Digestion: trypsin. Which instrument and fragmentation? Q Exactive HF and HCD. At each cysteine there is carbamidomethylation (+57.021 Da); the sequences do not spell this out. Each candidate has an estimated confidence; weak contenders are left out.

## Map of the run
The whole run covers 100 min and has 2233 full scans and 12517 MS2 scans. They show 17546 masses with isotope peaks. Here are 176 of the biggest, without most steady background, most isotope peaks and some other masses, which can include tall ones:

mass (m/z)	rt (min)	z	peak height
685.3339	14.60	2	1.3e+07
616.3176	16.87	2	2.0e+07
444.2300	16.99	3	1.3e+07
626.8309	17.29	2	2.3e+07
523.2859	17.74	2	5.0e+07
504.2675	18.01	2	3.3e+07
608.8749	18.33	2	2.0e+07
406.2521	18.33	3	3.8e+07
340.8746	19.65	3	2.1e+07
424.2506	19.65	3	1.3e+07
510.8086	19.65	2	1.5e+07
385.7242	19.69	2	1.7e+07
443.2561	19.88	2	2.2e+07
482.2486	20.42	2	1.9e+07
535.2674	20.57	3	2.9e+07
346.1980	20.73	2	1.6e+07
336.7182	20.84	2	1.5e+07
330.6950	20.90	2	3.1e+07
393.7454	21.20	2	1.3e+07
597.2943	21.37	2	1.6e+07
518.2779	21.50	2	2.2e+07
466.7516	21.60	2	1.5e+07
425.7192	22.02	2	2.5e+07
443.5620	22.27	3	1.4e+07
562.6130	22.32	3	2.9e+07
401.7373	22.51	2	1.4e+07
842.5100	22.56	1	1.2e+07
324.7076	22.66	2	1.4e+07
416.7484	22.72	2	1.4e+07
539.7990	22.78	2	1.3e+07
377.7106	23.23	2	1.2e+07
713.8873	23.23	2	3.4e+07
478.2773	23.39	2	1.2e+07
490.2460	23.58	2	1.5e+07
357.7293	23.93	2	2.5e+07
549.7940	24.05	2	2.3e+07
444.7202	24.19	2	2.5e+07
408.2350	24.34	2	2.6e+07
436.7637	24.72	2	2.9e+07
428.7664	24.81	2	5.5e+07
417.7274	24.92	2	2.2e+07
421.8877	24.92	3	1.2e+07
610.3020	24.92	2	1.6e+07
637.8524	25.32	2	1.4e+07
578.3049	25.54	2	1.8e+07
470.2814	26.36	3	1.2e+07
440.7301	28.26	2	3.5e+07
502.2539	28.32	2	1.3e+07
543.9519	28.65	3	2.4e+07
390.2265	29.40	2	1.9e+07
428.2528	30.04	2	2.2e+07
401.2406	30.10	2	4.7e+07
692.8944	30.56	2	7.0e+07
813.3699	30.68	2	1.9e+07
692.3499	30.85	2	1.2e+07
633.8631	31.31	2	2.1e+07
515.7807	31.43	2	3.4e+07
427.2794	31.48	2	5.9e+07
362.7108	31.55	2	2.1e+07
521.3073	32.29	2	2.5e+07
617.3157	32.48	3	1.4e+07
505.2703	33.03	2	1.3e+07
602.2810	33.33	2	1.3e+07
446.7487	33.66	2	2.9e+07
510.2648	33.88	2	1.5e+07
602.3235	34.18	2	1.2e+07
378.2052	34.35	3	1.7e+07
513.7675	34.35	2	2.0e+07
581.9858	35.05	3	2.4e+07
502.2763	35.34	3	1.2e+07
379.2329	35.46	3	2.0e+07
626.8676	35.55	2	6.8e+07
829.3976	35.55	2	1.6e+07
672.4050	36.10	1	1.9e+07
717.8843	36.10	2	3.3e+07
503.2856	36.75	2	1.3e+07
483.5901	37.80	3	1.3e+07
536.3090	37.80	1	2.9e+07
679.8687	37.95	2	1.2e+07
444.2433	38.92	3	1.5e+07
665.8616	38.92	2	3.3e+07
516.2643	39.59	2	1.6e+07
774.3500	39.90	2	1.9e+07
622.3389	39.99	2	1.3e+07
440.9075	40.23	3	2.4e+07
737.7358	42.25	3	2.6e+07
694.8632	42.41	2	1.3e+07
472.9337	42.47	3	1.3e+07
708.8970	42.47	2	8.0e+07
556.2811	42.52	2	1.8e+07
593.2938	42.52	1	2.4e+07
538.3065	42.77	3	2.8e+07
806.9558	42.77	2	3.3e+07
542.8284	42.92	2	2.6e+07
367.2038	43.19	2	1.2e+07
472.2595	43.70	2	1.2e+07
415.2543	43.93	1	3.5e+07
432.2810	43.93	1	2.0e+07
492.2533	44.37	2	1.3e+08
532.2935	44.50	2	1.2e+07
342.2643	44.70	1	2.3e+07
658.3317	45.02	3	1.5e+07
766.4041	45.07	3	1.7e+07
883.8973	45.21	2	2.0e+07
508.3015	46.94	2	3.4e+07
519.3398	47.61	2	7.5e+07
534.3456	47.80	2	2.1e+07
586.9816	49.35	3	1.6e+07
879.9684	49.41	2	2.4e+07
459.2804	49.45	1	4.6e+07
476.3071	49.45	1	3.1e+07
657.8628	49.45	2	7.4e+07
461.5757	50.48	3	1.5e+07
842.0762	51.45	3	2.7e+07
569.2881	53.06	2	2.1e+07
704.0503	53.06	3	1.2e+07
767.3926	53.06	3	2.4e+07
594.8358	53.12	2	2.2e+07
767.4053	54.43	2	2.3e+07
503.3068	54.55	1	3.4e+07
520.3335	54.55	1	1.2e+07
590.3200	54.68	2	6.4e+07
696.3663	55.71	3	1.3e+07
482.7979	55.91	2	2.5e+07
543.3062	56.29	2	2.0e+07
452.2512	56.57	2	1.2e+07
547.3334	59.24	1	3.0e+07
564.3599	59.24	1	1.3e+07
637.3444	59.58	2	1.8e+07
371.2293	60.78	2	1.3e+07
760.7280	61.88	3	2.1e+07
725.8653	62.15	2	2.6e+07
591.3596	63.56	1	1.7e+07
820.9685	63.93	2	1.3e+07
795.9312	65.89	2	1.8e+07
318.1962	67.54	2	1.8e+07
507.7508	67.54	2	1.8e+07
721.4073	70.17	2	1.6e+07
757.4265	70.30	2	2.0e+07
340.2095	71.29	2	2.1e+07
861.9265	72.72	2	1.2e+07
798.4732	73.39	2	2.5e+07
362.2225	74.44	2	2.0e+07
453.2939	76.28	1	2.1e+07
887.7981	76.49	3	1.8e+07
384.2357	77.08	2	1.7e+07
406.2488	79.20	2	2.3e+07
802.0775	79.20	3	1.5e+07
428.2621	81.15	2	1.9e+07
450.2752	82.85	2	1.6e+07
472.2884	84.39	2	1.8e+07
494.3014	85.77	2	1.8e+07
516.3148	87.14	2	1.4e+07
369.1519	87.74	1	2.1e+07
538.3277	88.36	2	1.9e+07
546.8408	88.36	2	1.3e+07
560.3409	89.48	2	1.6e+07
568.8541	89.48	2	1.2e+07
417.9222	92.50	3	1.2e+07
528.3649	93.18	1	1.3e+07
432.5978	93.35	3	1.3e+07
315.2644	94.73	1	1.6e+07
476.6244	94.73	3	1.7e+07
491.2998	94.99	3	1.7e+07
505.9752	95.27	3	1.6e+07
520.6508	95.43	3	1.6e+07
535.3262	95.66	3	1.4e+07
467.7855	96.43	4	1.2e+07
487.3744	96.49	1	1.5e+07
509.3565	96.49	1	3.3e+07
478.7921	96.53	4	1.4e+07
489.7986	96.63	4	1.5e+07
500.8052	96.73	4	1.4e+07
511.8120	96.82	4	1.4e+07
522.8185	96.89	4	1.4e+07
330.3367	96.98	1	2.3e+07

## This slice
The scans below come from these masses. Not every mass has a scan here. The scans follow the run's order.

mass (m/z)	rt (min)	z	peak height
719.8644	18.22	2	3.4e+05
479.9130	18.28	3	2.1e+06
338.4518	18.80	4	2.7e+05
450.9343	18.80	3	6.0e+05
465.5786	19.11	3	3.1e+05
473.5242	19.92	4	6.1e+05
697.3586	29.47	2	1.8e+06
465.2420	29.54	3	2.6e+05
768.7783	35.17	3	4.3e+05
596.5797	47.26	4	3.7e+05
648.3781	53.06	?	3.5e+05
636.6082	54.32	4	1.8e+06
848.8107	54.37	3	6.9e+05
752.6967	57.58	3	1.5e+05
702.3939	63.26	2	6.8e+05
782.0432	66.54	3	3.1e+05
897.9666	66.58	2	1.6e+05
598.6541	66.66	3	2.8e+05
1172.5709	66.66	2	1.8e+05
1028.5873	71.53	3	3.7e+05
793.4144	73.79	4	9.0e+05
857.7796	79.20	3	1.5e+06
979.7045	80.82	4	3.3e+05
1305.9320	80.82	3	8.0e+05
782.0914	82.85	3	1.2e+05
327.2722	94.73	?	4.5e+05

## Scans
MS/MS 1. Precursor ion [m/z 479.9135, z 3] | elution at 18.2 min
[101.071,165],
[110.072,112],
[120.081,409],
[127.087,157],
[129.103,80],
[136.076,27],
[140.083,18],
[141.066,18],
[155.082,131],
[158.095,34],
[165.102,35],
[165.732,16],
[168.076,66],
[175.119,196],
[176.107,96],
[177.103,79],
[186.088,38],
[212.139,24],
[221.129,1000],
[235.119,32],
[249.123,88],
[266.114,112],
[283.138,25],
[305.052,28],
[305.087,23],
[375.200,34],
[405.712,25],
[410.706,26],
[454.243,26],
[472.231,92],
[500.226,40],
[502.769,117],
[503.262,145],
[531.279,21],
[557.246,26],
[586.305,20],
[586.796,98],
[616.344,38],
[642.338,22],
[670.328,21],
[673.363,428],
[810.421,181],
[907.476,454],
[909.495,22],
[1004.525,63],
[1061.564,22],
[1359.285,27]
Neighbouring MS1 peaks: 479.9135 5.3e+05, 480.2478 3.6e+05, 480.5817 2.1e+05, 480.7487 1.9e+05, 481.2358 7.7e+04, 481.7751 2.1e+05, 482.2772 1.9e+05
Peaks accounted for: 175.119 is y_1 +R, 375.200 is y_3 +AE, 503.262 is y_4 +Q, 616.344 is y_5 +I, 673.363 is y_6 +G, 810.421 is y_7 +H, 405.712 is y_7++, 907.476 is y_8 +P, 454.243 is y_8++, 1004.525 is y_9 +P, 502.769 is y_9++, 1061.564 is y_10 +G, 531.279 is y_10++, 249.123 is b_2 +TF, 158.095 is y_1-NH3, 586.305 is y_11-H2O++, 586.796 is y_11-NH3++, 221.129 is a_2, 127.087 is internal GP-CO, 155.082 is internal GP, 186.088 is internal QG, 235.119 is internal PH, 101.071 is imm. Q, 110.072 is imm. H, 120.081 is imm. F
Leading candidate: TFQGPPHGIQAER
ID confidence: 99%

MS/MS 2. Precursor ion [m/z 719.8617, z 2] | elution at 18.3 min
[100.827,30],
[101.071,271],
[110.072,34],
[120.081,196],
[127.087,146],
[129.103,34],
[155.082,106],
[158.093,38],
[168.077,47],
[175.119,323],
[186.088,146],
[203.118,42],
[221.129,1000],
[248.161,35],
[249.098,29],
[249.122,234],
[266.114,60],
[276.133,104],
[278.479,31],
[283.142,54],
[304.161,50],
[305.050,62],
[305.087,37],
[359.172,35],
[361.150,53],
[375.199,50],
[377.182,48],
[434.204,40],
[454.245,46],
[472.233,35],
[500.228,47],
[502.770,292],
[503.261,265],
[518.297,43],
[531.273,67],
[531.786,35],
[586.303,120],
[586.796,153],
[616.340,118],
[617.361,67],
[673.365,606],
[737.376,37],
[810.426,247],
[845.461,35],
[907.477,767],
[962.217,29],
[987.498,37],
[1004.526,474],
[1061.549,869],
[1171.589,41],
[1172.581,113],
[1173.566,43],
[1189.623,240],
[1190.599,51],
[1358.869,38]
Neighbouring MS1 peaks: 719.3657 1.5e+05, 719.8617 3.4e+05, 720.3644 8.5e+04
Peaks accounted for: 175.119 is y_1 +R, 304.161 is y_2 +E, 375.199 is y_3 +A, 503.261 is y_4 +Q, 616.340 is y_5 +I, 673.365 is y_6 +G, 810.426 is y_7 +H, 907.477 is y_8 +P, 454.245 is y_8++, 1004.526 is y_9 +P, 502.770 is y_9++, 1061.549 is y_10 +G, 531.273 is y_10++, 1189.623 is y_11 +Q, 249.122 is b_2 +TF, 377.182 is b_3 +Q, 434.204 is b_4 +G, 158.093 is y_1-NH3, 987.498 is y_9-NH3, 1171.589 is y_11-H2O, 1172.581 is y_11-NH3, 586.303 is y_11-H2O++, 586.796 is y_11-NH3++, 359.172 is b_3-H2O, 221.129 is a_2, 127.087 is internal GP-CO, 155.082 is internal GP, 186.088 is internal QG, 276.133 is internal FQ, 283.142 is internal QGP, 101.071 is imm. Q, 110.072 is imm. H, 120.081 is imm. F
Leading candidate: TFQGPPHGIQAER picked at isotope +1
ID confidence: 99%

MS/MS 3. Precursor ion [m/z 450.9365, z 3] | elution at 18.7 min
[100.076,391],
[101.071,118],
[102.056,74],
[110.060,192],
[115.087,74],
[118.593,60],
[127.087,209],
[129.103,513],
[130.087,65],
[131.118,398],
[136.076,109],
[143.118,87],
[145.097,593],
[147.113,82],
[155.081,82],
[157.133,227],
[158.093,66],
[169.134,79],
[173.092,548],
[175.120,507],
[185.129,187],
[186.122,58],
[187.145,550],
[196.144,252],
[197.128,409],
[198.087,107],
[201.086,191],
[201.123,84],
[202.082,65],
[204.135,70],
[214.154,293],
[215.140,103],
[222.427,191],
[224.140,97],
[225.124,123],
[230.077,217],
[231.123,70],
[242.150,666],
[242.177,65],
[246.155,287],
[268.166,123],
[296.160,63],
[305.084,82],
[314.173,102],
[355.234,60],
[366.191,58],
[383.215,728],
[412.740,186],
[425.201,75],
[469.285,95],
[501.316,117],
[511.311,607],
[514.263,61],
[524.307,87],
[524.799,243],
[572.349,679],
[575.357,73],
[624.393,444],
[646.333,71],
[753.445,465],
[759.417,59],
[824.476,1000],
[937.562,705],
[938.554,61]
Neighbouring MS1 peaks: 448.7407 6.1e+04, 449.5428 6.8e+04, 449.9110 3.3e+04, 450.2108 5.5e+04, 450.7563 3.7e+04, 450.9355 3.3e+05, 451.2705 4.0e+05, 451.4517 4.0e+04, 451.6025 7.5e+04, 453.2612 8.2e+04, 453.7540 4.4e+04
Peaks accounted for: 175.120 is y_1 +R, 246.155 is y_2 +A, 383.215 is y_3 +H, 511.311 is y_4 +K, 624.393 is y_5 +I, 753.445 is y_6 +E, 824.476 is y_7 +A, 412.740 is y_7++, 937.562 is y_8 +L, 469.285 is y_8++, 173.092 is b_2 +AT, 158.093 is y_1-NH3, 366.191 is y_3-NH3, 524.307 is y_9-H2O++, 524.799 is y_9-NH3++, 155.081 is b_2-H2O, 268.166 is b_3-H2O, 145.097 is a_2, 157.133 is internal LA-CO, 185.129 is internal LA, 187.145 is internal TL-CO, 197.128 is internal TL-H2O, 201.086 is internal AE, 214.154 is internal LQ-CO, 215.140 is internal TL, 242.150 is internal LQ, 296.160 is internal LAE-H2O, 314.173 is internal LAE, 355.234 is internal LQL, 101.071 is imm. Q, 102.056 is imm. E
Leading candidate: ATLQLAEIKHAR
ID confidence: 99%

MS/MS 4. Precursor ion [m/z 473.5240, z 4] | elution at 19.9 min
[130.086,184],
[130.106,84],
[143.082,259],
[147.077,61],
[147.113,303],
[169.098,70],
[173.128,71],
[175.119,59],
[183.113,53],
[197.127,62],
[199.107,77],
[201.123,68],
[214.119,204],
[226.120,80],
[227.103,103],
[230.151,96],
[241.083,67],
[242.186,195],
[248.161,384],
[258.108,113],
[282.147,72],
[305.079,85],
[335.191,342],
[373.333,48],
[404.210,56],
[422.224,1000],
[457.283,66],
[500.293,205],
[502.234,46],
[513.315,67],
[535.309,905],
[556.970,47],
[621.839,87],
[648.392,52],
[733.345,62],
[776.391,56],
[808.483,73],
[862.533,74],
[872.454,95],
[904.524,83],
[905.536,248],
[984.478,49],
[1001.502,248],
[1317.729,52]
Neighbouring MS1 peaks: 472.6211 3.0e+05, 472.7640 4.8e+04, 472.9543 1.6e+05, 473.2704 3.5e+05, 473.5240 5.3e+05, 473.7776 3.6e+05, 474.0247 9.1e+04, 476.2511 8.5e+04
Peaks accounted for: 147.113 is y_1 +K, 248.161 is y_2 +T, 335.191 is y_3 +S, 422.224 is y_4 +S, 535.309 is y_5 +I, 648.392 is y_6 +I, 242.186 is b_2 +LK, 621.839 is b_10++, 130.086 is y_1-NH3, 230.151 is y_2-H2O, 404.210 is y_4-H2O, 173.128 is internal IS-CO, 183.113 is internal IS-H2O, 199.107 is internal PE-CO, 201.123 is internal IS, 227.103 is internal PE, 258.108 is internal QE
Leading candidate: LKNKKPEFQEIISSTK picked at isotope +1
ID confidence: 90%

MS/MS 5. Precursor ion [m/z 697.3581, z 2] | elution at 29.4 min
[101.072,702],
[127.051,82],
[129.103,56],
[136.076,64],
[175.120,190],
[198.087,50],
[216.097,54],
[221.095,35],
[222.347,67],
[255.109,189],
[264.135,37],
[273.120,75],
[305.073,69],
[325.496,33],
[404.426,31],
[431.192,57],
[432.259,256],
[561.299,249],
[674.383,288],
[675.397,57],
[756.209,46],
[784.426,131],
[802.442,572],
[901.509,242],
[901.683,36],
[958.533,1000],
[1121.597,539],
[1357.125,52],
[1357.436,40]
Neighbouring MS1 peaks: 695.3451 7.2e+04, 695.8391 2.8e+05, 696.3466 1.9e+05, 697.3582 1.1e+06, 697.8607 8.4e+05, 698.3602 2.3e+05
Peaks accounted for: 175.120 is y_1 +R, 432.259 is y_4 +SAV, 561.299 is y_5 +E, 674.383 is y_6 +L, 802.442 is y_7 +Q, 901.509 is y_8 +V, 958.533 is y_9 +G, 1121.597 is y_10 +Y, 273.120 is b_3 +GSQ, 784.426 is y_7-H2O, 127.051 is b_2-H2O, 255.109 is b_3-H2O, 198.087 is internal SQ-H2O, 216.097 is internal SQ, 101.072 is imm. Q, 136.076 is imm. Y
Leading candidate: GSQYGVQLESAVR
ID confidence: 99%

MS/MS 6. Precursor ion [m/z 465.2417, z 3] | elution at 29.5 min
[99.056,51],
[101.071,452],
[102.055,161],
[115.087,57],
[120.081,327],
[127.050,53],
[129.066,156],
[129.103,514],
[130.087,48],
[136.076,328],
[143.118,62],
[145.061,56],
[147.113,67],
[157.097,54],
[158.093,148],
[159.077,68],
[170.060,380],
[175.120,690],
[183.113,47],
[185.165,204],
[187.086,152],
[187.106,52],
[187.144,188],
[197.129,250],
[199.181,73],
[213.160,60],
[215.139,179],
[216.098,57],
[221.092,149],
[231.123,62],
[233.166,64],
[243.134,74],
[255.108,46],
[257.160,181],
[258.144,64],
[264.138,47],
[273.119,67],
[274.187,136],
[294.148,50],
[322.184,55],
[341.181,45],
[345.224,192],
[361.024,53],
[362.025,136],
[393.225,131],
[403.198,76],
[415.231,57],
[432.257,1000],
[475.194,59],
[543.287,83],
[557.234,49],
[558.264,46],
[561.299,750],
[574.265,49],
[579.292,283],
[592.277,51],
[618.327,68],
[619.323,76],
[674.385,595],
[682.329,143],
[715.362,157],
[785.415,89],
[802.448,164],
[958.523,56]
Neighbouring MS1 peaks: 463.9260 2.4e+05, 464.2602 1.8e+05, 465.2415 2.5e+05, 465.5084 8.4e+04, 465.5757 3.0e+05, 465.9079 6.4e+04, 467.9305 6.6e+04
Same neutral mass as scan 5, at another charge and at about the same time. Recurring here: that scan's b_3, y_1, y_4, y_5, y_6, y_7 and y_9.
Peaks accounted for: 175.120 is y_1 +R, 274.187 is y_2 +V, 345.224 is y_3 +A, 432.257 is y_4 +S, 561.299 is y_5 +E, 674.385 is y_6 +L, 802.448 is y_7 +Q, 958.523 is y_9 +GV, 145.061 is b_2 +GS, 273.119 is b_3 +Q, 592.277 is b_6 +YGV, 158.093 is y_1-NH3, 257.160 is y_2-NH3, 415.231 is y_4-NH3, 543.287 is y_5-H2O, 785.415 is y_7-NH3, 127.050 is b_2-H2O, 255.108 is b_3-H2O, 475.194 is b_5-H2O, 574.265 is b_6-H2O, 129.103 is internal GV-CO, 157.097 is internal GV, 159.077 is internal SA, 215.139 is internal LE-CO, 216.098 is internal SQ, 221.092 is internal YG, 243.134 is internal LE, 258.144 is internal SAV, 101.071 is imm. Q, 102.055 is imm. E, 136.076 is imm. Y
Leading candidate: GSQYGVQLESAVR
ID confidence: 99%

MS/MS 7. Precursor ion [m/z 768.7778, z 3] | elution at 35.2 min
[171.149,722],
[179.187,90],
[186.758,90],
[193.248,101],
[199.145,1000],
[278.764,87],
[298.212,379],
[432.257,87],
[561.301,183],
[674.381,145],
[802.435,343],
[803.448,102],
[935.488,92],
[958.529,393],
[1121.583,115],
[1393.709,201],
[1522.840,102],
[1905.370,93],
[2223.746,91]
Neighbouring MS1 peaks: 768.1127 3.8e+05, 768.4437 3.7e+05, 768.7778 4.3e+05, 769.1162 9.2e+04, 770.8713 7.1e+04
Peaks accounted for: 432.257 is y_4, 561.301 is y_5 +E, 674.381 is y_6 +L, 802.435 is y_7 +Q, 958.529 is y_9 +GV, 1121.583 is y_10 +Y, 1393.709 is y_13 +GSQ, 199.145 is b_2 +VV, 298.212 is b_3 +V, 171.149 is a_2
Leading candidate: VVVIKEIKGSQYGVQLESAVR picked at isotope +2
ID confidence: 90%

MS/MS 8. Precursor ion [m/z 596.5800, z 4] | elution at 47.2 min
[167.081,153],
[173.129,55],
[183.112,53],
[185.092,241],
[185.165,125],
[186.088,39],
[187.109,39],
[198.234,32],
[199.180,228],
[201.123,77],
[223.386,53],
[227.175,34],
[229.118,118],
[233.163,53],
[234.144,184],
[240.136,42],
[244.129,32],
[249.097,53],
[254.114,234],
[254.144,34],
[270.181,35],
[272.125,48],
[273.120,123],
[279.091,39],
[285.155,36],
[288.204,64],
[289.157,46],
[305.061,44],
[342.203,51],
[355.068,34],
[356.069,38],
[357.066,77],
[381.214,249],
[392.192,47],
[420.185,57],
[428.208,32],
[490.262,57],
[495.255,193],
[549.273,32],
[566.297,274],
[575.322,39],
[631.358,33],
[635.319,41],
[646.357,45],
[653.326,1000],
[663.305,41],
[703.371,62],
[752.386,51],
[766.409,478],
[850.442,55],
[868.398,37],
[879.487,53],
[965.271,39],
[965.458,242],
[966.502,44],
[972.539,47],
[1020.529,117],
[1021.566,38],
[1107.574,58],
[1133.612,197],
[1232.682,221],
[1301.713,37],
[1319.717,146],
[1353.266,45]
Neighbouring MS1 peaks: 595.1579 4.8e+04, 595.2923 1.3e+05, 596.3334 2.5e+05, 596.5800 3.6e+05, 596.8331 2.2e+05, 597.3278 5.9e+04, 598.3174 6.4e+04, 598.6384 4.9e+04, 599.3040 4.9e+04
Peaks accounted for: 234.144 is y_2 +SK, 381.214 is y_3 +F, 495.255 is y_4 +N, 566.297 is y_5 +A, 653.326 is y_6 +S, 766.409 is y_7 +L, 879.487 is y_8 +I, 490.262 is b_4, 289.157 is b_5++ +S, 1020.529 is b_9, 1133.612 is b_10 +I, 1232.682 is b_11 +V, 1319.717 is b_12 +S, 549.273 is y_5-NH3, 635.319 is y_6-H2O, 1301.713 is b_12-H2O, 187.109 is a_2, 167.081 is internal SP-H2O, 173.129 is internal SI-CO, 183.112 is internal SI-H2O, 185.092 is internal SP, 186.088 is internal AN, 199.180 is internal II-CO, 201.123 is internal SI, 227.175 is internal II, 229.118 is internal DI, 244.129 is internal DK, 254.114 is internal SPS-H2O, 272.125 is internal SPS, 273.120 is internal SAN, 342.203 is internal DII, 420.185 is internal SANF
Leading candidate: VDKFSKSDIIVSPSILSANFSK picked at isotope +1
ID confidence: 99%

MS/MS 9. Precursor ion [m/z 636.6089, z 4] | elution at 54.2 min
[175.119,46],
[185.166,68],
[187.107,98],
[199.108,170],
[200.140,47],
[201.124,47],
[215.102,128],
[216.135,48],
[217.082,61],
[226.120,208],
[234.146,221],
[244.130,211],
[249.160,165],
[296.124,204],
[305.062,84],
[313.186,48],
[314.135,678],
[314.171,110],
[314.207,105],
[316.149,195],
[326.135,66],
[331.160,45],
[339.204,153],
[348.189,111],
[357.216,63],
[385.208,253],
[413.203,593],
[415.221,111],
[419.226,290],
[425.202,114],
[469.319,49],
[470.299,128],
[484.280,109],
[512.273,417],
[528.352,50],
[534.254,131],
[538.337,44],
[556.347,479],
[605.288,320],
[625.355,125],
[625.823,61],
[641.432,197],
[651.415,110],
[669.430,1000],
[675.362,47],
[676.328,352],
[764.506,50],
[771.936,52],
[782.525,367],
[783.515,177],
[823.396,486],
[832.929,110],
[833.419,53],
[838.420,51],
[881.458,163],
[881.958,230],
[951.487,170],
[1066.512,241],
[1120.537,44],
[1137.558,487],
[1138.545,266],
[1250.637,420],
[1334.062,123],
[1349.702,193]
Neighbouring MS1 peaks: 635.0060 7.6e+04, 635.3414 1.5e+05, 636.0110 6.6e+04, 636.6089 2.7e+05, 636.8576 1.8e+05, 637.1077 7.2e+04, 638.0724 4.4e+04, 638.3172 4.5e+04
Peaks accounted for: 234.146 is y_2 +SK, 348.189 is y_3 +N, 419.226 is y_4 +A, 534.254 is y_5 +D, 605.288 is y_6 +A, 676.328 is y_7 +A, 823.396 is y_8 +F, 951.487 is y_9 +K, 1066.512 is y_10 +D, 1137.558 is y_11 +A, 1250.637 is y_12 +I, 625.823 is y_12++, 1349.702 is y_13 +V, 675.362 is y_13++, 832.929 is y_16++ +TDV, 881.458 is y_17++ +P, 200.140 is b_2 +AK, 556.347 is b_6, 669.430 is b_7 +L, 216.135 is y_2-H2O, 331.160 is y_3-NH3, 1120.537 is y_11-NH3, 339.204 is b_4-NH3, 538.337 is b_6-H2O, 651.415 is b_7-H2O, 764.506 is b_8-H2O, 528.352 is a_6, 641.432 is a_7, 187.107 is internal VS, 199.108 is internal PT, 201.124 is internal SL, 215.102 is internal DV, 217.082 is internal TD, 244.130 is internal DK, 296.124 is internal PTD-H2O, 314.135 is internal PTD, 314.171 is internal DVV, 314.207 is internal SLL, 316.149 is internal TDV, 357.216 is internal GVSL, 413.203 is internal PTDV, 415.221 is internal TDVV, 512.273 is internal PTDVV, 625.355 is internal PTDVVI, 881.958 is y_17++ isotope
Leading candidate: AKGVSLLLPTDVVIADKFAADANSK
ID confidence: 99%

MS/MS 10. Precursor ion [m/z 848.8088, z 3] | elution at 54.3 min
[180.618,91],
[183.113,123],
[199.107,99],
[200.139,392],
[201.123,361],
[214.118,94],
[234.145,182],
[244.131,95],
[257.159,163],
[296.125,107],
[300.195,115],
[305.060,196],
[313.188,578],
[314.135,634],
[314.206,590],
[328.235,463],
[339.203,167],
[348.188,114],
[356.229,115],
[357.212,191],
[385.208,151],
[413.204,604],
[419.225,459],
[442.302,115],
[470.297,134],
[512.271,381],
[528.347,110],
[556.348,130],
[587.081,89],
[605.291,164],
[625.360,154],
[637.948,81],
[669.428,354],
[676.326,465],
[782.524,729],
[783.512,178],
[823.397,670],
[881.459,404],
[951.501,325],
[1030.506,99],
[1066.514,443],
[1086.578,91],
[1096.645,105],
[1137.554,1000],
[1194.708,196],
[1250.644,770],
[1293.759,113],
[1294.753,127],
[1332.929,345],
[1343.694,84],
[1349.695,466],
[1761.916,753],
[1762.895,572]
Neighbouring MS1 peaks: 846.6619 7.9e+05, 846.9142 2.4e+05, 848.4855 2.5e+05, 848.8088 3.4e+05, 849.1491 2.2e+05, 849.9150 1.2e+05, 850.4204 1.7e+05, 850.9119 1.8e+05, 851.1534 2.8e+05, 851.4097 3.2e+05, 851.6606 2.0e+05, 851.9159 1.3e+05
Peaks accounted for: 234.145 is y_2 +SK, 348.188 is y_3 +N, 419.225 is y_4 +A, 605.291 is y_6 +AD, 676.326 is y_7 +A, 823.397 is y_8 +F, 951.501 is y_9 +K, 1066.514 is y_10 +D, 1137.554 is y_11 +A, 1250.644 is y_12 +I, 1349.695 is y_13 +V, 1761.916 is y_17, 881.459 is y_17++, 200.139 is b_2 +AK, 257.159 is b_3 +G, 356.229 is b_4 +V, 556.348 is b_6 +SL, 669.428 is b_7 +L, 782.524 is b_8 +L, 1194.708 is b_12, 1293.759 is b_13 +V, 183.113 is b_2-NH3, 339.203 is b_4-NH3, 328.235 is a_4, 528.347 is a_6, 199.107 is internal PT, 201.123 is internal SL, 244.131 is internal DK, 296.125 is internal PTD-H2O, 314.135 is internal PTD, 314.206 is internal SLL, 357.212 is internal GVSL, 413.204 is internal PTDV, 512.271 is internal PTDVV, 625.360 is internal PTDVVI, 1294.753 is b_13 isotope
Leading candidate: AKGVSLLLPTDVVIADKFAADANSK picked at isotope +1
ID confidence: 99%

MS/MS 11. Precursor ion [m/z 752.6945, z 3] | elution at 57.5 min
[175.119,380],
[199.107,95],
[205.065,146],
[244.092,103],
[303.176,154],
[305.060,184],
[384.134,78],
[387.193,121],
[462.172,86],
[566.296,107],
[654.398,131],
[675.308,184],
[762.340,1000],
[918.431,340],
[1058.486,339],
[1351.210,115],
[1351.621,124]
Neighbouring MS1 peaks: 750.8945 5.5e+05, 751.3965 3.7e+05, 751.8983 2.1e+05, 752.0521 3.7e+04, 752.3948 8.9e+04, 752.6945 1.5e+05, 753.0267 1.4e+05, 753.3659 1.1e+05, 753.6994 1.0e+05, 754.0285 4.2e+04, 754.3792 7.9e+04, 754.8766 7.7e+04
Peaks accounted for: 175.119 is y_1 +R, 303.176 is y_3 +GA, 675.308 is y_7, 762.340 is y_8 +S, 918.431 is y_10 +GV, 1058.486 is y_12-CH4SO, 205.065 is internal GM[Oxidation], 244.092 is internal GGE
Leading candidate: EMAELGLLYLGM[Oxidation]GVSGGEEGAR picked at isotope +1
ID confidence: 35%
Also possible: EM[Oxidation]AELGLLYLGMGVSGGEEGAR picked at isotope +1 - 25%
Too few site-determining ions to place the modification firmly.

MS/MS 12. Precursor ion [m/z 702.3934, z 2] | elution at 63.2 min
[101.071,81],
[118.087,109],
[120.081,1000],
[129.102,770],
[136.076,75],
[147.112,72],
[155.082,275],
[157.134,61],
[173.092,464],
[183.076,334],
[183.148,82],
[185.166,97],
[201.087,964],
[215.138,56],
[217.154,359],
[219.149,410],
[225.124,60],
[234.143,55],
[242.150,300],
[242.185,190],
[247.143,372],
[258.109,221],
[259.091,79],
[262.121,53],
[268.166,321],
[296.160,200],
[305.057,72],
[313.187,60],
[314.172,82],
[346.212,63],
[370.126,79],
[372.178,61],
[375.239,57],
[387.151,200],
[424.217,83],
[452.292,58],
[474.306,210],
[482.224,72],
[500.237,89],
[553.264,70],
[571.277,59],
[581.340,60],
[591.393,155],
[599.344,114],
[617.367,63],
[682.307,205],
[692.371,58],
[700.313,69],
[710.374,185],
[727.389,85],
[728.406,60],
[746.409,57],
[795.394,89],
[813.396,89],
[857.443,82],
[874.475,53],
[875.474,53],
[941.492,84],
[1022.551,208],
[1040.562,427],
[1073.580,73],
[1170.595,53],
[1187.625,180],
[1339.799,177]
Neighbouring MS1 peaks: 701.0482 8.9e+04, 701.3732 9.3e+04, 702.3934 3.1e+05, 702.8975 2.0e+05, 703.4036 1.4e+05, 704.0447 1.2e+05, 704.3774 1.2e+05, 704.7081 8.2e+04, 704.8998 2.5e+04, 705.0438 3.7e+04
Peaks accounted for: 118.087 is y_1 +V, 217.154 is y_2 +V, 591.393 is y_5 +KVF, 201.087 is b_2 +EA, 314.172 is b_3 +I, 571.277 is b_5 +QE, 700.313 is b_6 +E, 813.396 is b_7 +L, 941.492 is b_8 +K, 1040.562 is b_9 +V, 1187.625 is b_10 +F, 346.212 is y_3-H2O, 1073.580 is y_9-NH3, 183.076 is b_2-H2O, 296.160 is b_3-H2O, 424.217 is b_4-H2O, 553.264 is b_5-H2O, 682.307 is b_6-H2O, 795.394 is b_7-H2O, 1022.551 is b_9-H2O, 1170.595 is b_10-NH3, 173.092 is a_2, 219.149 is internal VF-CO, 242.150 is internal IQ, 242.185 is internal LK, 247.143 is internal VF, 258.109 is internal QE, 259.091 is internal EE, 313.187 is internal AIQ, 372.178 is internal EEL, 375.239 is internal KVF, 387.151 is internal QEE, 474.306 is internal KVFV, 500.237 is internal IQEE, 101.071 is imm. Q, 120.081 is imm. F
Leading candidate: EAIQEELKVFVV
ID confidence: 99%

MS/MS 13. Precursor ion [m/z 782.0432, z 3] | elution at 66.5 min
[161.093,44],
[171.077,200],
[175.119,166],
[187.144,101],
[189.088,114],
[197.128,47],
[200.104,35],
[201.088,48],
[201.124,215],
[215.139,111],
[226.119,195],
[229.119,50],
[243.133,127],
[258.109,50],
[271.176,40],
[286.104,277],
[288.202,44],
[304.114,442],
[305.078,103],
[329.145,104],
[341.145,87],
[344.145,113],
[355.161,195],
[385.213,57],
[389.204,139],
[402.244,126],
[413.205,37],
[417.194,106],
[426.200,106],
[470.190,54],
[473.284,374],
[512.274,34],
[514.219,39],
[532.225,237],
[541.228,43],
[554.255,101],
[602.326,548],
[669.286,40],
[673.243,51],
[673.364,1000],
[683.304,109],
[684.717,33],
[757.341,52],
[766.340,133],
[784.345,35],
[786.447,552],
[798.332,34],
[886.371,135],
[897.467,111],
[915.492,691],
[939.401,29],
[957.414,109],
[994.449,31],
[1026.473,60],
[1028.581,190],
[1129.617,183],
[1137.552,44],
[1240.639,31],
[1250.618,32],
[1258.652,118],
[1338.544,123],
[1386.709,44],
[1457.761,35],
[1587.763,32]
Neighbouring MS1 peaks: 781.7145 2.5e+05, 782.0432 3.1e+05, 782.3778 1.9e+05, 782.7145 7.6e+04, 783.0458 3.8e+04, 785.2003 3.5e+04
Peaks accounted for: 175.119 is y_1 +R, 288.202 is y_2 +L, 402.244 is y_3 +N, 473.284 is y_4 +A, 602.326 is y_5 +E, 673.364 is y_6 +A, 786.447 is y_7 +I, 915.492 is y_8 +E, 1028.581 is y_9 +L, 1129.617 is y_10 +T, 1258.652 is y_11 +E, 1386.709 is y_12 +Q, 1457.761 is y_13 +A, 189.088 is b_2 +ST, 304.114 is b_3 +D, 417.194 is b_4 +I, 532.225 is b_5 +D, 757.341 is b_7 +PQ, 886.371 is b_8 +E, 957.414 is b_9 +A, 271.176 is y_2-NH3, 385.213 is y_3-NH3, 897.467 is y_8-H2O, 1240.639 is y_11-H2O, 171.077 is b_2-H2O, 286.104 is b_3-H2O, 514.219 is b_5-H2O, 939.401 is b_9-H2O, 161.093 is a_2, 389.204 is a_4, 187.144 is internal TL-CO, 197.128 is internal TL-H2O, 200.104 is internal AQ, 201.088 is internal EA, 201.124 is internal DI-CO, 215.139 is internal TL, 226.119 is internal PQ, 229.119 is internal DI, 243.133 is internal LE, 258.109 is internal QE, 329.145 is internal QEA, 341.145 is internal DPQ, 344.145 is internal DID, 355.161 is internal PQE, 426.200 is internal PQEA, 470.190 is internal DPQE, 554.255 is internal PQEAQ, 683.304 is internal PQEAQE
Leading candidate: STDIDPQEAQETLEIAEANLR picked at isotope +1
ID confidence: 95%
Also possible: STDIDPQEAQ[Deamidated]ETLEIAEANLR - 5%
Deamidation and a 13C precursor both add about 1 Da.

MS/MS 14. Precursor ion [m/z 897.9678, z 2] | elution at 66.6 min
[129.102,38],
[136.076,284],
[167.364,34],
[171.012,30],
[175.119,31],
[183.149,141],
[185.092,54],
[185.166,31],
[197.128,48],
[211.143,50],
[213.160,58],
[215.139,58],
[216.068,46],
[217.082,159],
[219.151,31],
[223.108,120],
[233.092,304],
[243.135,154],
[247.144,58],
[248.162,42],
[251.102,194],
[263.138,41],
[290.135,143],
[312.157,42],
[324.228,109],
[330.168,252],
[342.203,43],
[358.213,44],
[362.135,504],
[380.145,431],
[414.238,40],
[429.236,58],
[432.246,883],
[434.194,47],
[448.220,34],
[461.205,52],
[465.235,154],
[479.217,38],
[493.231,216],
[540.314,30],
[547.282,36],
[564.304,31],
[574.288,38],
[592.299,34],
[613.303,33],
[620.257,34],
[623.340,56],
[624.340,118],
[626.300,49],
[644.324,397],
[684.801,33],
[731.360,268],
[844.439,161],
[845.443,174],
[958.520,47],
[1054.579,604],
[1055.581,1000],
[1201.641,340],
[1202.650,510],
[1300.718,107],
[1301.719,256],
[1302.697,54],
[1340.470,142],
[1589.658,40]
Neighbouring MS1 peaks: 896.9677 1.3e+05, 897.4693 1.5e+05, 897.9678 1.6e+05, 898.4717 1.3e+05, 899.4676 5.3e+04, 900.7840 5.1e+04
Peaks accounted for: 248.162 is y_2 +TK, 432.246 is y_4 +PS, 547.282 is y_5 +D, 644.324 is y_6 +P, 731.360 is y_7 +S, 844.439 is y_8 +L, 1054.579 is y_10 +PI, 1201.641 is y_11 +F, 1300.718 is y_12 +V, 251.102 is b_2 +YS, 380.145 is b_3 +E, 493.231 is b_4 +I, 592.299 is b_5 +V, 129.102 is y_1-H2O, 414.238 is y_4-H2O, 233.092 is b_2-H2O, 362.135 is b_3-H2O, 574.288 is b_5-H2O, 223.108 is a_2, 465.235 is a_4, 564.304 is a_5, 183.149 is internal PI-CO, 185.092 is internal SP, 185.166 is internal IV-CO, 211.143 is internal PI, 213.160 is internal IV, 215.139 is internal EI-CO, 217.082 is internal SE, 219.151 is internal VF-CO, 243.135 is internal EI, 247.144 is internal VF, 312.157 is internal SEI-H2O, 324.228 is internal PIL, 330.168 is internal SEI, 342.203 is internal EIV, 358.213 is internal FPI, 429.236 is internal SEIV, 623.340 is internal PILSPD, 136.076 is imm. Y, 624.340 is internal PILSPD isotope, 845.443 is y_8 isotope, 1055.581 is y_10 isotope, 1202.650 is y_11 isotope, 1301.719 is y_12 isotope
Leading candidate: YSEIVFPILSPDPSTK picked at isotope +2
ID confidence: 99%

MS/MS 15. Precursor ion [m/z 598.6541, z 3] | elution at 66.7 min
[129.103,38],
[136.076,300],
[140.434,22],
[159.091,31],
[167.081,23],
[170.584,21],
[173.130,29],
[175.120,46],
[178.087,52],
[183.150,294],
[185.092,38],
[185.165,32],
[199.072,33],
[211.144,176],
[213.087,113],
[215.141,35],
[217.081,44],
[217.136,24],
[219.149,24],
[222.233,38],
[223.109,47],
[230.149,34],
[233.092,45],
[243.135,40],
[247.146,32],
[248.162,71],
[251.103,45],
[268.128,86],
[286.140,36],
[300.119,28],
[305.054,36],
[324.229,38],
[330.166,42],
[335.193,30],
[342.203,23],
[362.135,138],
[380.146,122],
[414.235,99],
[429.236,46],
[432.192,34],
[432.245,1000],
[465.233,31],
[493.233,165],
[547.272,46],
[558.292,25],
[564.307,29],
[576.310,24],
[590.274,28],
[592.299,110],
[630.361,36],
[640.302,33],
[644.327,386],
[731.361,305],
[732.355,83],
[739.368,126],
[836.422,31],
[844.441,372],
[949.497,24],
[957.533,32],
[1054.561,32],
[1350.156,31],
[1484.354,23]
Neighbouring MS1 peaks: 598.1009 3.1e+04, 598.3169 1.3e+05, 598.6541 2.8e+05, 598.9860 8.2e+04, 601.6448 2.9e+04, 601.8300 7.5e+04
Peaks accounted for: 248.162 is y_2 +TK, 335.193 is y_3 +S, 432.245 is y_4 +P, 547.272 is y_5 +D, 644.327 is y_6 +P, 731.361 is y_7 +S, 844.441 is y_8 +L, 957.533 is y_9 +I, 251.103 is b_2 +YS, 380.146 is b_3 +E, 493.233 is b_4 +I, 592.299 is b_5 +V, 739.368 is b_6 +F, 836.422 is b_7 +P, 949.497 is b_8 +I, 129.103 is y_1-H2O, 230.149 is y_2-H2O, 159.091 is y_3-H2O++, 414.235 is y_4-H2O, 233.092 is b_2-H2O, 362.135 is b_3-H2O, 223.109 is a_2, 465.233 is a_4, 564.307 is a_5, 167.081 is internal SP-H2O, 183.150 is internal PI-CO, 185.092 is internal SP, 199.072 is internal SE-H2O, 211.144 is internal PI, 213.087 is internal PD, 215.141 is internal EI-CO, 217.081 is internal SE, 219.149 is internal VF-CO, 243.135 is internal EI, 247.146 is internal VF, 268.128 is internal PST-H2O, 286.140 is internal PST, 300.119 is internal SPD, 324.229 is internal PIL, 330.166 is internal SEI, 342.203 is internal EIV, 429.236 is internal SEIV, 136.076 is imm. Y
Leading candidate: YSEIVFPILSPDPSTK picked at isotope +1
ID confidence: 99%

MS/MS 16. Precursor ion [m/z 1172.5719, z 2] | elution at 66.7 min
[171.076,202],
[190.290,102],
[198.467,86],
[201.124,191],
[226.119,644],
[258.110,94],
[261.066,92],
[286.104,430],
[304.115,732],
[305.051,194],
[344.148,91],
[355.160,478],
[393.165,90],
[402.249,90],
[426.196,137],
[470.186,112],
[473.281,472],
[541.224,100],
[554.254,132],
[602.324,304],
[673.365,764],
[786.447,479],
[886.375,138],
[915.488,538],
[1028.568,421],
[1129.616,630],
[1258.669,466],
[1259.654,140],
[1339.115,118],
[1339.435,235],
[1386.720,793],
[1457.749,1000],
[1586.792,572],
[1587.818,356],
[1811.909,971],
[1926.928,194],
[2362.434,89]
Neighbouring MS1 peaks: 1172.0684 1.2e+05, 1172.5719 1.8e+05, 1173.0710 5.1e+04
Peaks accounted for: 402.249 is y_3 +NLR, 473.281 is y_4 +A, 602.324 is y_5 +E, 673.365 is y_6 +A, 786.447 is y_7 +I, 915.488 is y_8 +E, 1028.568 is y_9 +L, 1129.616 is y_10 +T, 1258.669 is y_11 +E, 1386.720 is y_12 +Q, 1457.749 is y_13 +A, 1586.792 is y_14 +E, 1811.909 is y_16 +PQ, 1926.928 is y_17 +D, 304.115 is b_3 +STD, 886.375 is b_8, 171.076 is b_2-H2O, 286.104 is b_3-H2O, 226.119 is internal PQ, 258.110 is internal QE, 355.160 is internal PQE, 426.196 is internal PQEA, 470.186 is internal DPQE, 554.254 is internal PQEAQ
Leading candidate: STDIDPQEAQETLEIAEANLR picked at isotope +1
ID confidence: 99%

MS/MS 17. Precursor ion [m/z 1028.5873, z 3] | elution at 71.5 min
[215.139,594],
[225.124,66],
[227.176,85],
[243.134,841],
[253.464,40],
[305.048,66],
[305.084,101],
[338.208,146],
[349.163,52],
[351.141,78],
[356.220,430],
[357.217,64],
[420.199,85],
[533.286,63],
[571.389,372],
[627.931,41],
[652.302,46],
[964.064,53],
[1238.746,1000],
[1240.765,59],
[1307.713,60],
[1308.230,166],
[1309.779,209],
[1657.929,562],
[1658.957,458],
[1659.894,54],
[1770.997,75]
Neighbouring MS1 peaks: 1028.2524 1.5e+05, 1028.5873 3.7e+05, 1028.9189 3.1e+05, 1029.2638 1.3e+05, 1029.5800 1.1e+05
Peaks accounted for: 571.389 is y_5, 1238.746 is y_12, 1309.779 is y_13 +A, 1657.929 is y_16 +PNH, 1770.997 is y_17 +L, 964.064 is y_19++ +GV, 1307.713 is y_26++, 243.134 is b_2 +EI, 356.220 is b_3 +I, 225.124 is b_2-H2O, 338.208 is b_3-H2O, 215.139 is a_2, 227.176 is internal II, 349.163 is internal PNH, 420.199 is internal PNHA
Leading candidate: EIILSTNSGQIGVLPNHAPIATAVDIGLLR picked at isotope +1
ID confidence: 90%

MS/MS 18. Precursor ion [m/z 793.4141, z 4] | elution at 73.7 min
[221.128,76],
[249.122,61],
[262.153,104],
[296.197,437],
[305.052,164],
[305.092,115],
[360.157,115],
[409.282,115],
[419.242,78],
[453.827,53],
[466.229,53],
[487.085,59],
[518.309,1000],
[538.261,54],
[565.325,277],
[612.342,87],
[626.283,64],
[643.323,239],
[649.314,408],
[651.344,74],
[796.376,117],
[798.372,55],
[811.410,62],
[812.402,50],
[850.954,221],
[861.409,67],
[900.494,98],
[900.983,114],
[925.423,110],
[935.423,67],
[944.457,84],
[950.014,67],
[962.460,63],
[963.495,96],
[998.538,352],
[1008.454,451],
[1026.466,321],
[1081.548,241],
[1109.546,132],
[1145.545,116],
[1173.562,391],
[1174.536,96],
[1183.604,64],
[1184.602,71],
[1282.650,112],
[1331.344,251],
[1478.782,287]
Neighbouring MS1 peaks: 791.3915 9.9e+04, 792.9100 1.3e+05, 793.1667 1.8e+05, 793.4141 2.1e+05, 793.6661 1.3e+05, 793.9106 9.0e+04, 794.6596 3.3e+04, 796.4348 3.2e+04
Peaks accounted for: 419.242 is y_3 +PFR, 518.309 is y_4 +V, 565.325 is y_10++, 850.954 is y_15++, 900.494 is y_16++ +V, 950.014 is y_17++ +V, 998.538 is y_18++ +P, 649.314 is b_5, 796.376 is b_6 +F, 925.423 is b_7 +E, 1026.466 is b_8 +T, 1173.562 is b_9 +F, 1008.454 is b_8-H2O, 1109.546 is b_9-CH4SO, 1145.545 is a_9, 221.128 is internal TF-CO, 249.122 is internal TF, 296.197 is internal PVV, 409.282 is internal PVVL
Leading candidate: RM[Oxidation]PTFFETFPVVLVDEDGIVRADVPFR picked at isotope +2
ID confidence: 90%

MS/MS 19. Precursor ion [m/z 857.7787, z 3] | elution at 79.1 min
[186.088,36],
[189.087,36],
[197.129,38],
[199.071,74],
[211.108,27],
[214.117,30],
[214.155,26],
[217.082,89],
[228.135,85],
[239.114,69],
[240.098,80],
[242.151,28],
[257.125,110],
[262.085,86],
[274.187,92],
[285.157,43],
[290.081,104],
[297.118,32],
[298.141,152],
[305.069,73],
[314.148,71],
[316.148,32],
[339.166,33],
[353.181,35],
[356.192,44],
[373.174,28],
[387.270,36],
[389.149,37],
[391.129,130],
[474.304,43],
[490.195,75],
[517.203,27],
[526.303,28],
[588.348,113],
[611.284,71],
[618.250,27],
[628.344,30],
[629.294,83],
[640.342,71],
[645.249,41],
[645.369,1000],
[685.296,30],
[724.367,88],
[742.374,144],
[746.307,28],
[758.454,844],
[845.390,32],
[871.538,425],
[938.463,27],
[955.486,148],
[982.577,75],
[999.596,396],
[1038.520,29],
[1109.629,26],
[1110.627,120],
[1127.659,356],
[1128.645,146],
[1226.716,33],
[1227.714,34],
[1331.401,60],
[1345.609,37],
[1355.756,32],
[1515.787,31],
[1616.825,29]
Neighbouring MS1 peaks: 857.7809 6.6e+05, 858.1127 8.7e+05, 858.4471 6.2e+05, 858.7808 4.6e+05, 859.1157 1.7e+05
Peaks accounted for: 274.187 is y_2 +VR, 387.270 is y_3 +L, 474.304 is y_4 +S, 588.348 is y_5 +N, 645.369 is y_6 +G, 758.454 is y_7 +L, 871.538 is y_8 +L, 999.596 is y_9 +Q, 1127.659 is y_10 +Q, 1226.716 is y_11 +V, 1355.756 is y_12 +E, 1515.787 is y_13 +C, 1616.825 is y_14 +T, 217.082 is b_2 +DT, 316.148 is b_3 +V, 373.174 is b_4 +G, 629.294 is b_6 +QQ, 742.374 is b_7 +I, 955.486 is b_9 +NV, 1345.609 is b_12 +TCE, 628.344 is y_6-NH3, 982.577 is y_9-NH3, 1110.627 is y_10-NH3, 199.071 is b_2-H2O, 298.141 is b_3-H2O, 611.284 is b_6-H2O, 724.367 is b_7-H2O, 938.463 is b_9-NH3, 1038.520 is b_10-H2O, 189.087 is a_2, 186.088 is internal GQ, 214.117 is internal NV, 214.155 is internal QI-CO, 228.135 is internal IN, 242.151 is internal QI, 257.125 is internal QQ, 262.085 is internal TC, 285.157 is internal VGQ, 290.081 is internal CE, 314.148 is internal GQQ, 356.192 is internal QIN, 389.149 is internal CEV, 391.129 is internal TCE, 490.195 is internal VTCE, 1227.714 is y_11 isotope
Leading candidate: DTVGQQINVTCEVQQLLGNSLVR
ID confidence: 99%

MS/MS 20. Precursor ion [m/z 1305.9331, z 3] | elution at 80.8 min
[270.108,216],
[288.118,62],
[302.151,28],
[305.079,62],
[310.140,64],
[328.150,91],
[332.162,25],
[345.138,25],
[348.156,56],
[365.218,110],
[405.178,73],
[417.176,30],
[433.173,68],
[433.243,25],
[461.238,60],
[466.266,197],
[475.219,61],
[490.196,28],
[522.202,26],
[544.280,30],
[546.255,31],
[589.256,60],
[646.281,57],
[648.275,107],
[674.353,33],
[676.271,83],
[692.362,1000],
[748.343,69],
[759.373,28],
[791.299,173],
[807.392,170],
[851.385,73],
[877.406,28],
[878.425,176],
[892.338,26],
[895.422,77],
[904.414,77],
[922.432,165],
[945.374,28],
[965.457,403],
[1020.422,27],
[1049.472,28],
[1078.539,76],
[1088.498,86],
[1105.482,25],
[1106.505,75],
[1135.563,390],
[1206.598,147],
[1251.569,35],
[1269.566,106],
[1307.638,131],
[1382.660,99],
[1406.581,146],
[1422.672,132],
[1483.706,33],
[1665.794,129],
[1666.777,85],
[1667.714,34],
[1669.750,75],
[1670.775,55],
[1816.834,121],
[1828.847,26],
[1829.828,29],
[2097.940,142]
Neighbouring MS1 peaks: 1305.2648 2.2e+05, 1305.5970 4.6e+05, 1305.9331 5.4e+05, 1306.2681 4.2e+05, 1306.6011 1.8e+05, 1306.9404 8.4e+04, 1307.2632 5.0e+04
Peaks accounted for: 365.218 is y_3 +FAK, 466.266 is y_4 +T, 692.362 is y_6 +PE, 807.392 is y_7 +D, 878.425 is y_8 +A, 965.457 is y_9 +S, 1078.539 is y_10 +L, 1135.563 is y_11 +G, 1206.598 is y_12 +A, 1307.638 is y_13 +T, 1422.672 is y_14 +D, 1828.847 is y_17 +YGW, 2097.940 is y_20 +PGD, 1049.472 is y_20++, 1669.750 is y_32++, 1251.569 is y_36+++, 674.353 is y_6-H2O, 270.108 is internal PGD, 288.118 is internal TGE, 302.151 is internal GPF, 310.140 is internal PET-H2O, 328.150 is internal PET, 332.162 is internal PFS, 345.138 is internal DTAG, 348.156 is internal PSY, 417.176 is internal FPGD, 433.173 is internal PGDY, 461.238 is internal PSYL, 475.219 is internal PETF, 490.196 is internal PGDYG, 522.202 is internal DYGW, 546.255 is internal PETFA, 676.271 is internal PGDYGW
Leading candidate: YLGPFSGDSPSYLTGEFPGDYGWDTAGLSADPETFAK
ID confidence: 90%

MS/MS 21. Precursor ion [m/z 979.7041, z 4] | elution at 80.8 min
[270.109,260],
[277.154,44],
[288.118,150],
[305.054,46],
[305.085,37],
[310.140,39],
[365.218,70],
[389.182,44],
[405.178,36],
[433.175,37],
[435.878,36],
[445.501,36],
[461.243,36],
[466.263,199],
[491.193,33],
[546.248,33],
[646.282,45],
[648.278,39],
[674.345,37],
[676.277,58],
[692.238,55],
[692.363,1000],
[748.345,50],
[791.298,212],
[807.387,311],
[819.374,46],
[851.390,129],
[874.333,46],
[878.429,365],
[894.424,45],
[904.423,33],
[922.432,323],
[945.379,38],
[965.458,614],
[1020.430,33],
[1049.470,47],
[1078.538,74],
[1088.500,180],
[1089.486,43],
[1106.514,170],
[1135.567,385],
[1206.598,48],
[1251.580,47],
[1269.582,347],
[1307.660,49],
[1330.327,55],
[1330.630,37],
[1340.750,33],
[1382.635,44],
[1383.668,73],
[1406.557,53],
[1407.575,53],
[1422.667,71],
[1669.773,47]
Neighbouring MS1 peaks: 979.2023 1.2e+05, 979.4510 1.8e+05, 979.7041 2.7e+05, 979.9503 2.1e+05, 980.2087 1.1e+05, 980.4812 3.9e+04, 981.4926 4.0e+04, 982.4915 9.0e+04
Same neutral mass as scan 20, in a different charge state and at about the same time. Shared peaks include that scan's y_8, y_9, y_10, y_11, y_12, y_13, y_14 and y_20++.
Peaks accounted for: 365.218 is y_3 +FAK, 466.263 is y_4 +T, 692.363 is y_6 +PE, 807.387 is y_7 +D, 878.429 is y_8 +A, 965.458 is y_9 +S, 1078.538 is y_10 +L, 1135.567 is y_11 +G, 1206.598 is y_12 +A, 1307.660 is y_13 +T, 1422.667 is y_14 +D, 1049.470 is y_20++, 277.154 is b_2 +YL, 674.345 is y_6-H2O, 819.374 is b_8-H2O, 270.109 is internal PGD, 288.118 is internal TGE, 389.182 is internal GPFS
Leading candidate: YLGPFSGDSPSYLTGEFPGDYGWDTAGLSADPETFAK
ID confidence: 90%

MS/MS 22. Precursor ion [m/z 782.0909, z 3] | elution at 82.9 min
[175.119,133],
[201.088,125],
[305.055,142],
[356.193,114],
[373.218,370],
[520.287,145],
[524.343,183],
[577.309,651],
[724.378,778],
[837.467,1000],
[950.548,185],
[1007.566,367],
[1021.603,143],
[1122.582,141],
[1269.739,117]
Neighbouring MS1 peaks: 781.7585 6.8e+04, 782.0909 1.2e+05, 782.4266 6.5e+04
Peaks accounted for: 175.119 is y_1 +R, 373.218 is y_3 +PT, 520.287 is y_4 +F, 577.309 is y_5 +G, 724.378 is y_6 +F, 837.467 is y_7 +I, 950.548 is y_8 +I, 1007.566 is y_9 +G, 356.193 is y_3-NH3, 201.088 is internal AE
Leading candidate: VAVITPQELAEADGIIFGFPTR
ID confidence: 90%

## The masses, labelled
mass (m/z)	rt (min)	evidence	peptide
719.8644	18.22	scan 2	TFQGPPHGIQAER picked at isotope +1
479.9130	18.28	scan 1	TFQGPPHGIQAER
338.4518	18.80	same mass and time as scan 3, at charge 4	ATLQLAEIKHAR
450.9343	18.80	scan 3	ATLQLAEIKHAR
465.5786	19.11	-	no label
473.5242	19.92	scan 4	LKNKKPEFQEIISSTK picked at isotope +1
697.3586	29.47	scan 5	GSQYGVQLESAVR
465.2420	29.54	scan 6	GSQYGVQLESAVR
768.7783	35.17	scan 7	VVVIKEIKGSQYGVQLESAVR picked at isotope +2
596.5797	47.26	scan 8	VDKFSKSDIIVSPSILSANFSK picked at isotope +1
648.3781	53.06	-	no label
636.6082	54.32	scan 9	AKGVSLLLPTDVVIADKFAADANSK
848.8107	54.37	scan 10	AKGVSLLLPTDVVIADKFAADANSK picked at isotope +1
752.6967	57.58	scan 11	EMAELGLLYLGM[Oxidation]GVSGGEEGAR picked at isotope +1 (only a guess)
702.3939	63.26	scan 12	EAIQEELKVFVV
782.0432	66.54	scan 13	STDIDPQEAQETLEIAEANLR picked at isotope +1
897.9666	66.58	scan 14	YSEIVFPILSPDPSTK picked at isotope +2
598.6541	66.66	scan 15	YSEIVFPILSPDPSTK picked at isotope +1
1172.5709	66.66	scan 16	STDIDPQEAQETLEIAEANLR picked at isotope +1
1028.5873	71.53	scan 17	EIILSTNSGQIGVLPNHAPIATAVDIGLLR picked at isotope +1
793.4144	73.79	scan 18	RM[Oxidation]PTFFETFPVVLVDEDGIVRADVPFR picked at isotope +2
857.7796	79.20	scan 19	DTVGQQINVTCEVQQLLGNSLVR
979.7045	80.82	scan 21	YLGPFSGDSPSYLTGEFPGDYGWDTAGLSADPETFAK
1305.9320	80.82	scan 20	YLGPFSGDSPSYLTGEFPGDYGWDTAGLSADPETFAK
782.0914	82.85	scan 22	VAVITPQELAEADGIIFGFPTR
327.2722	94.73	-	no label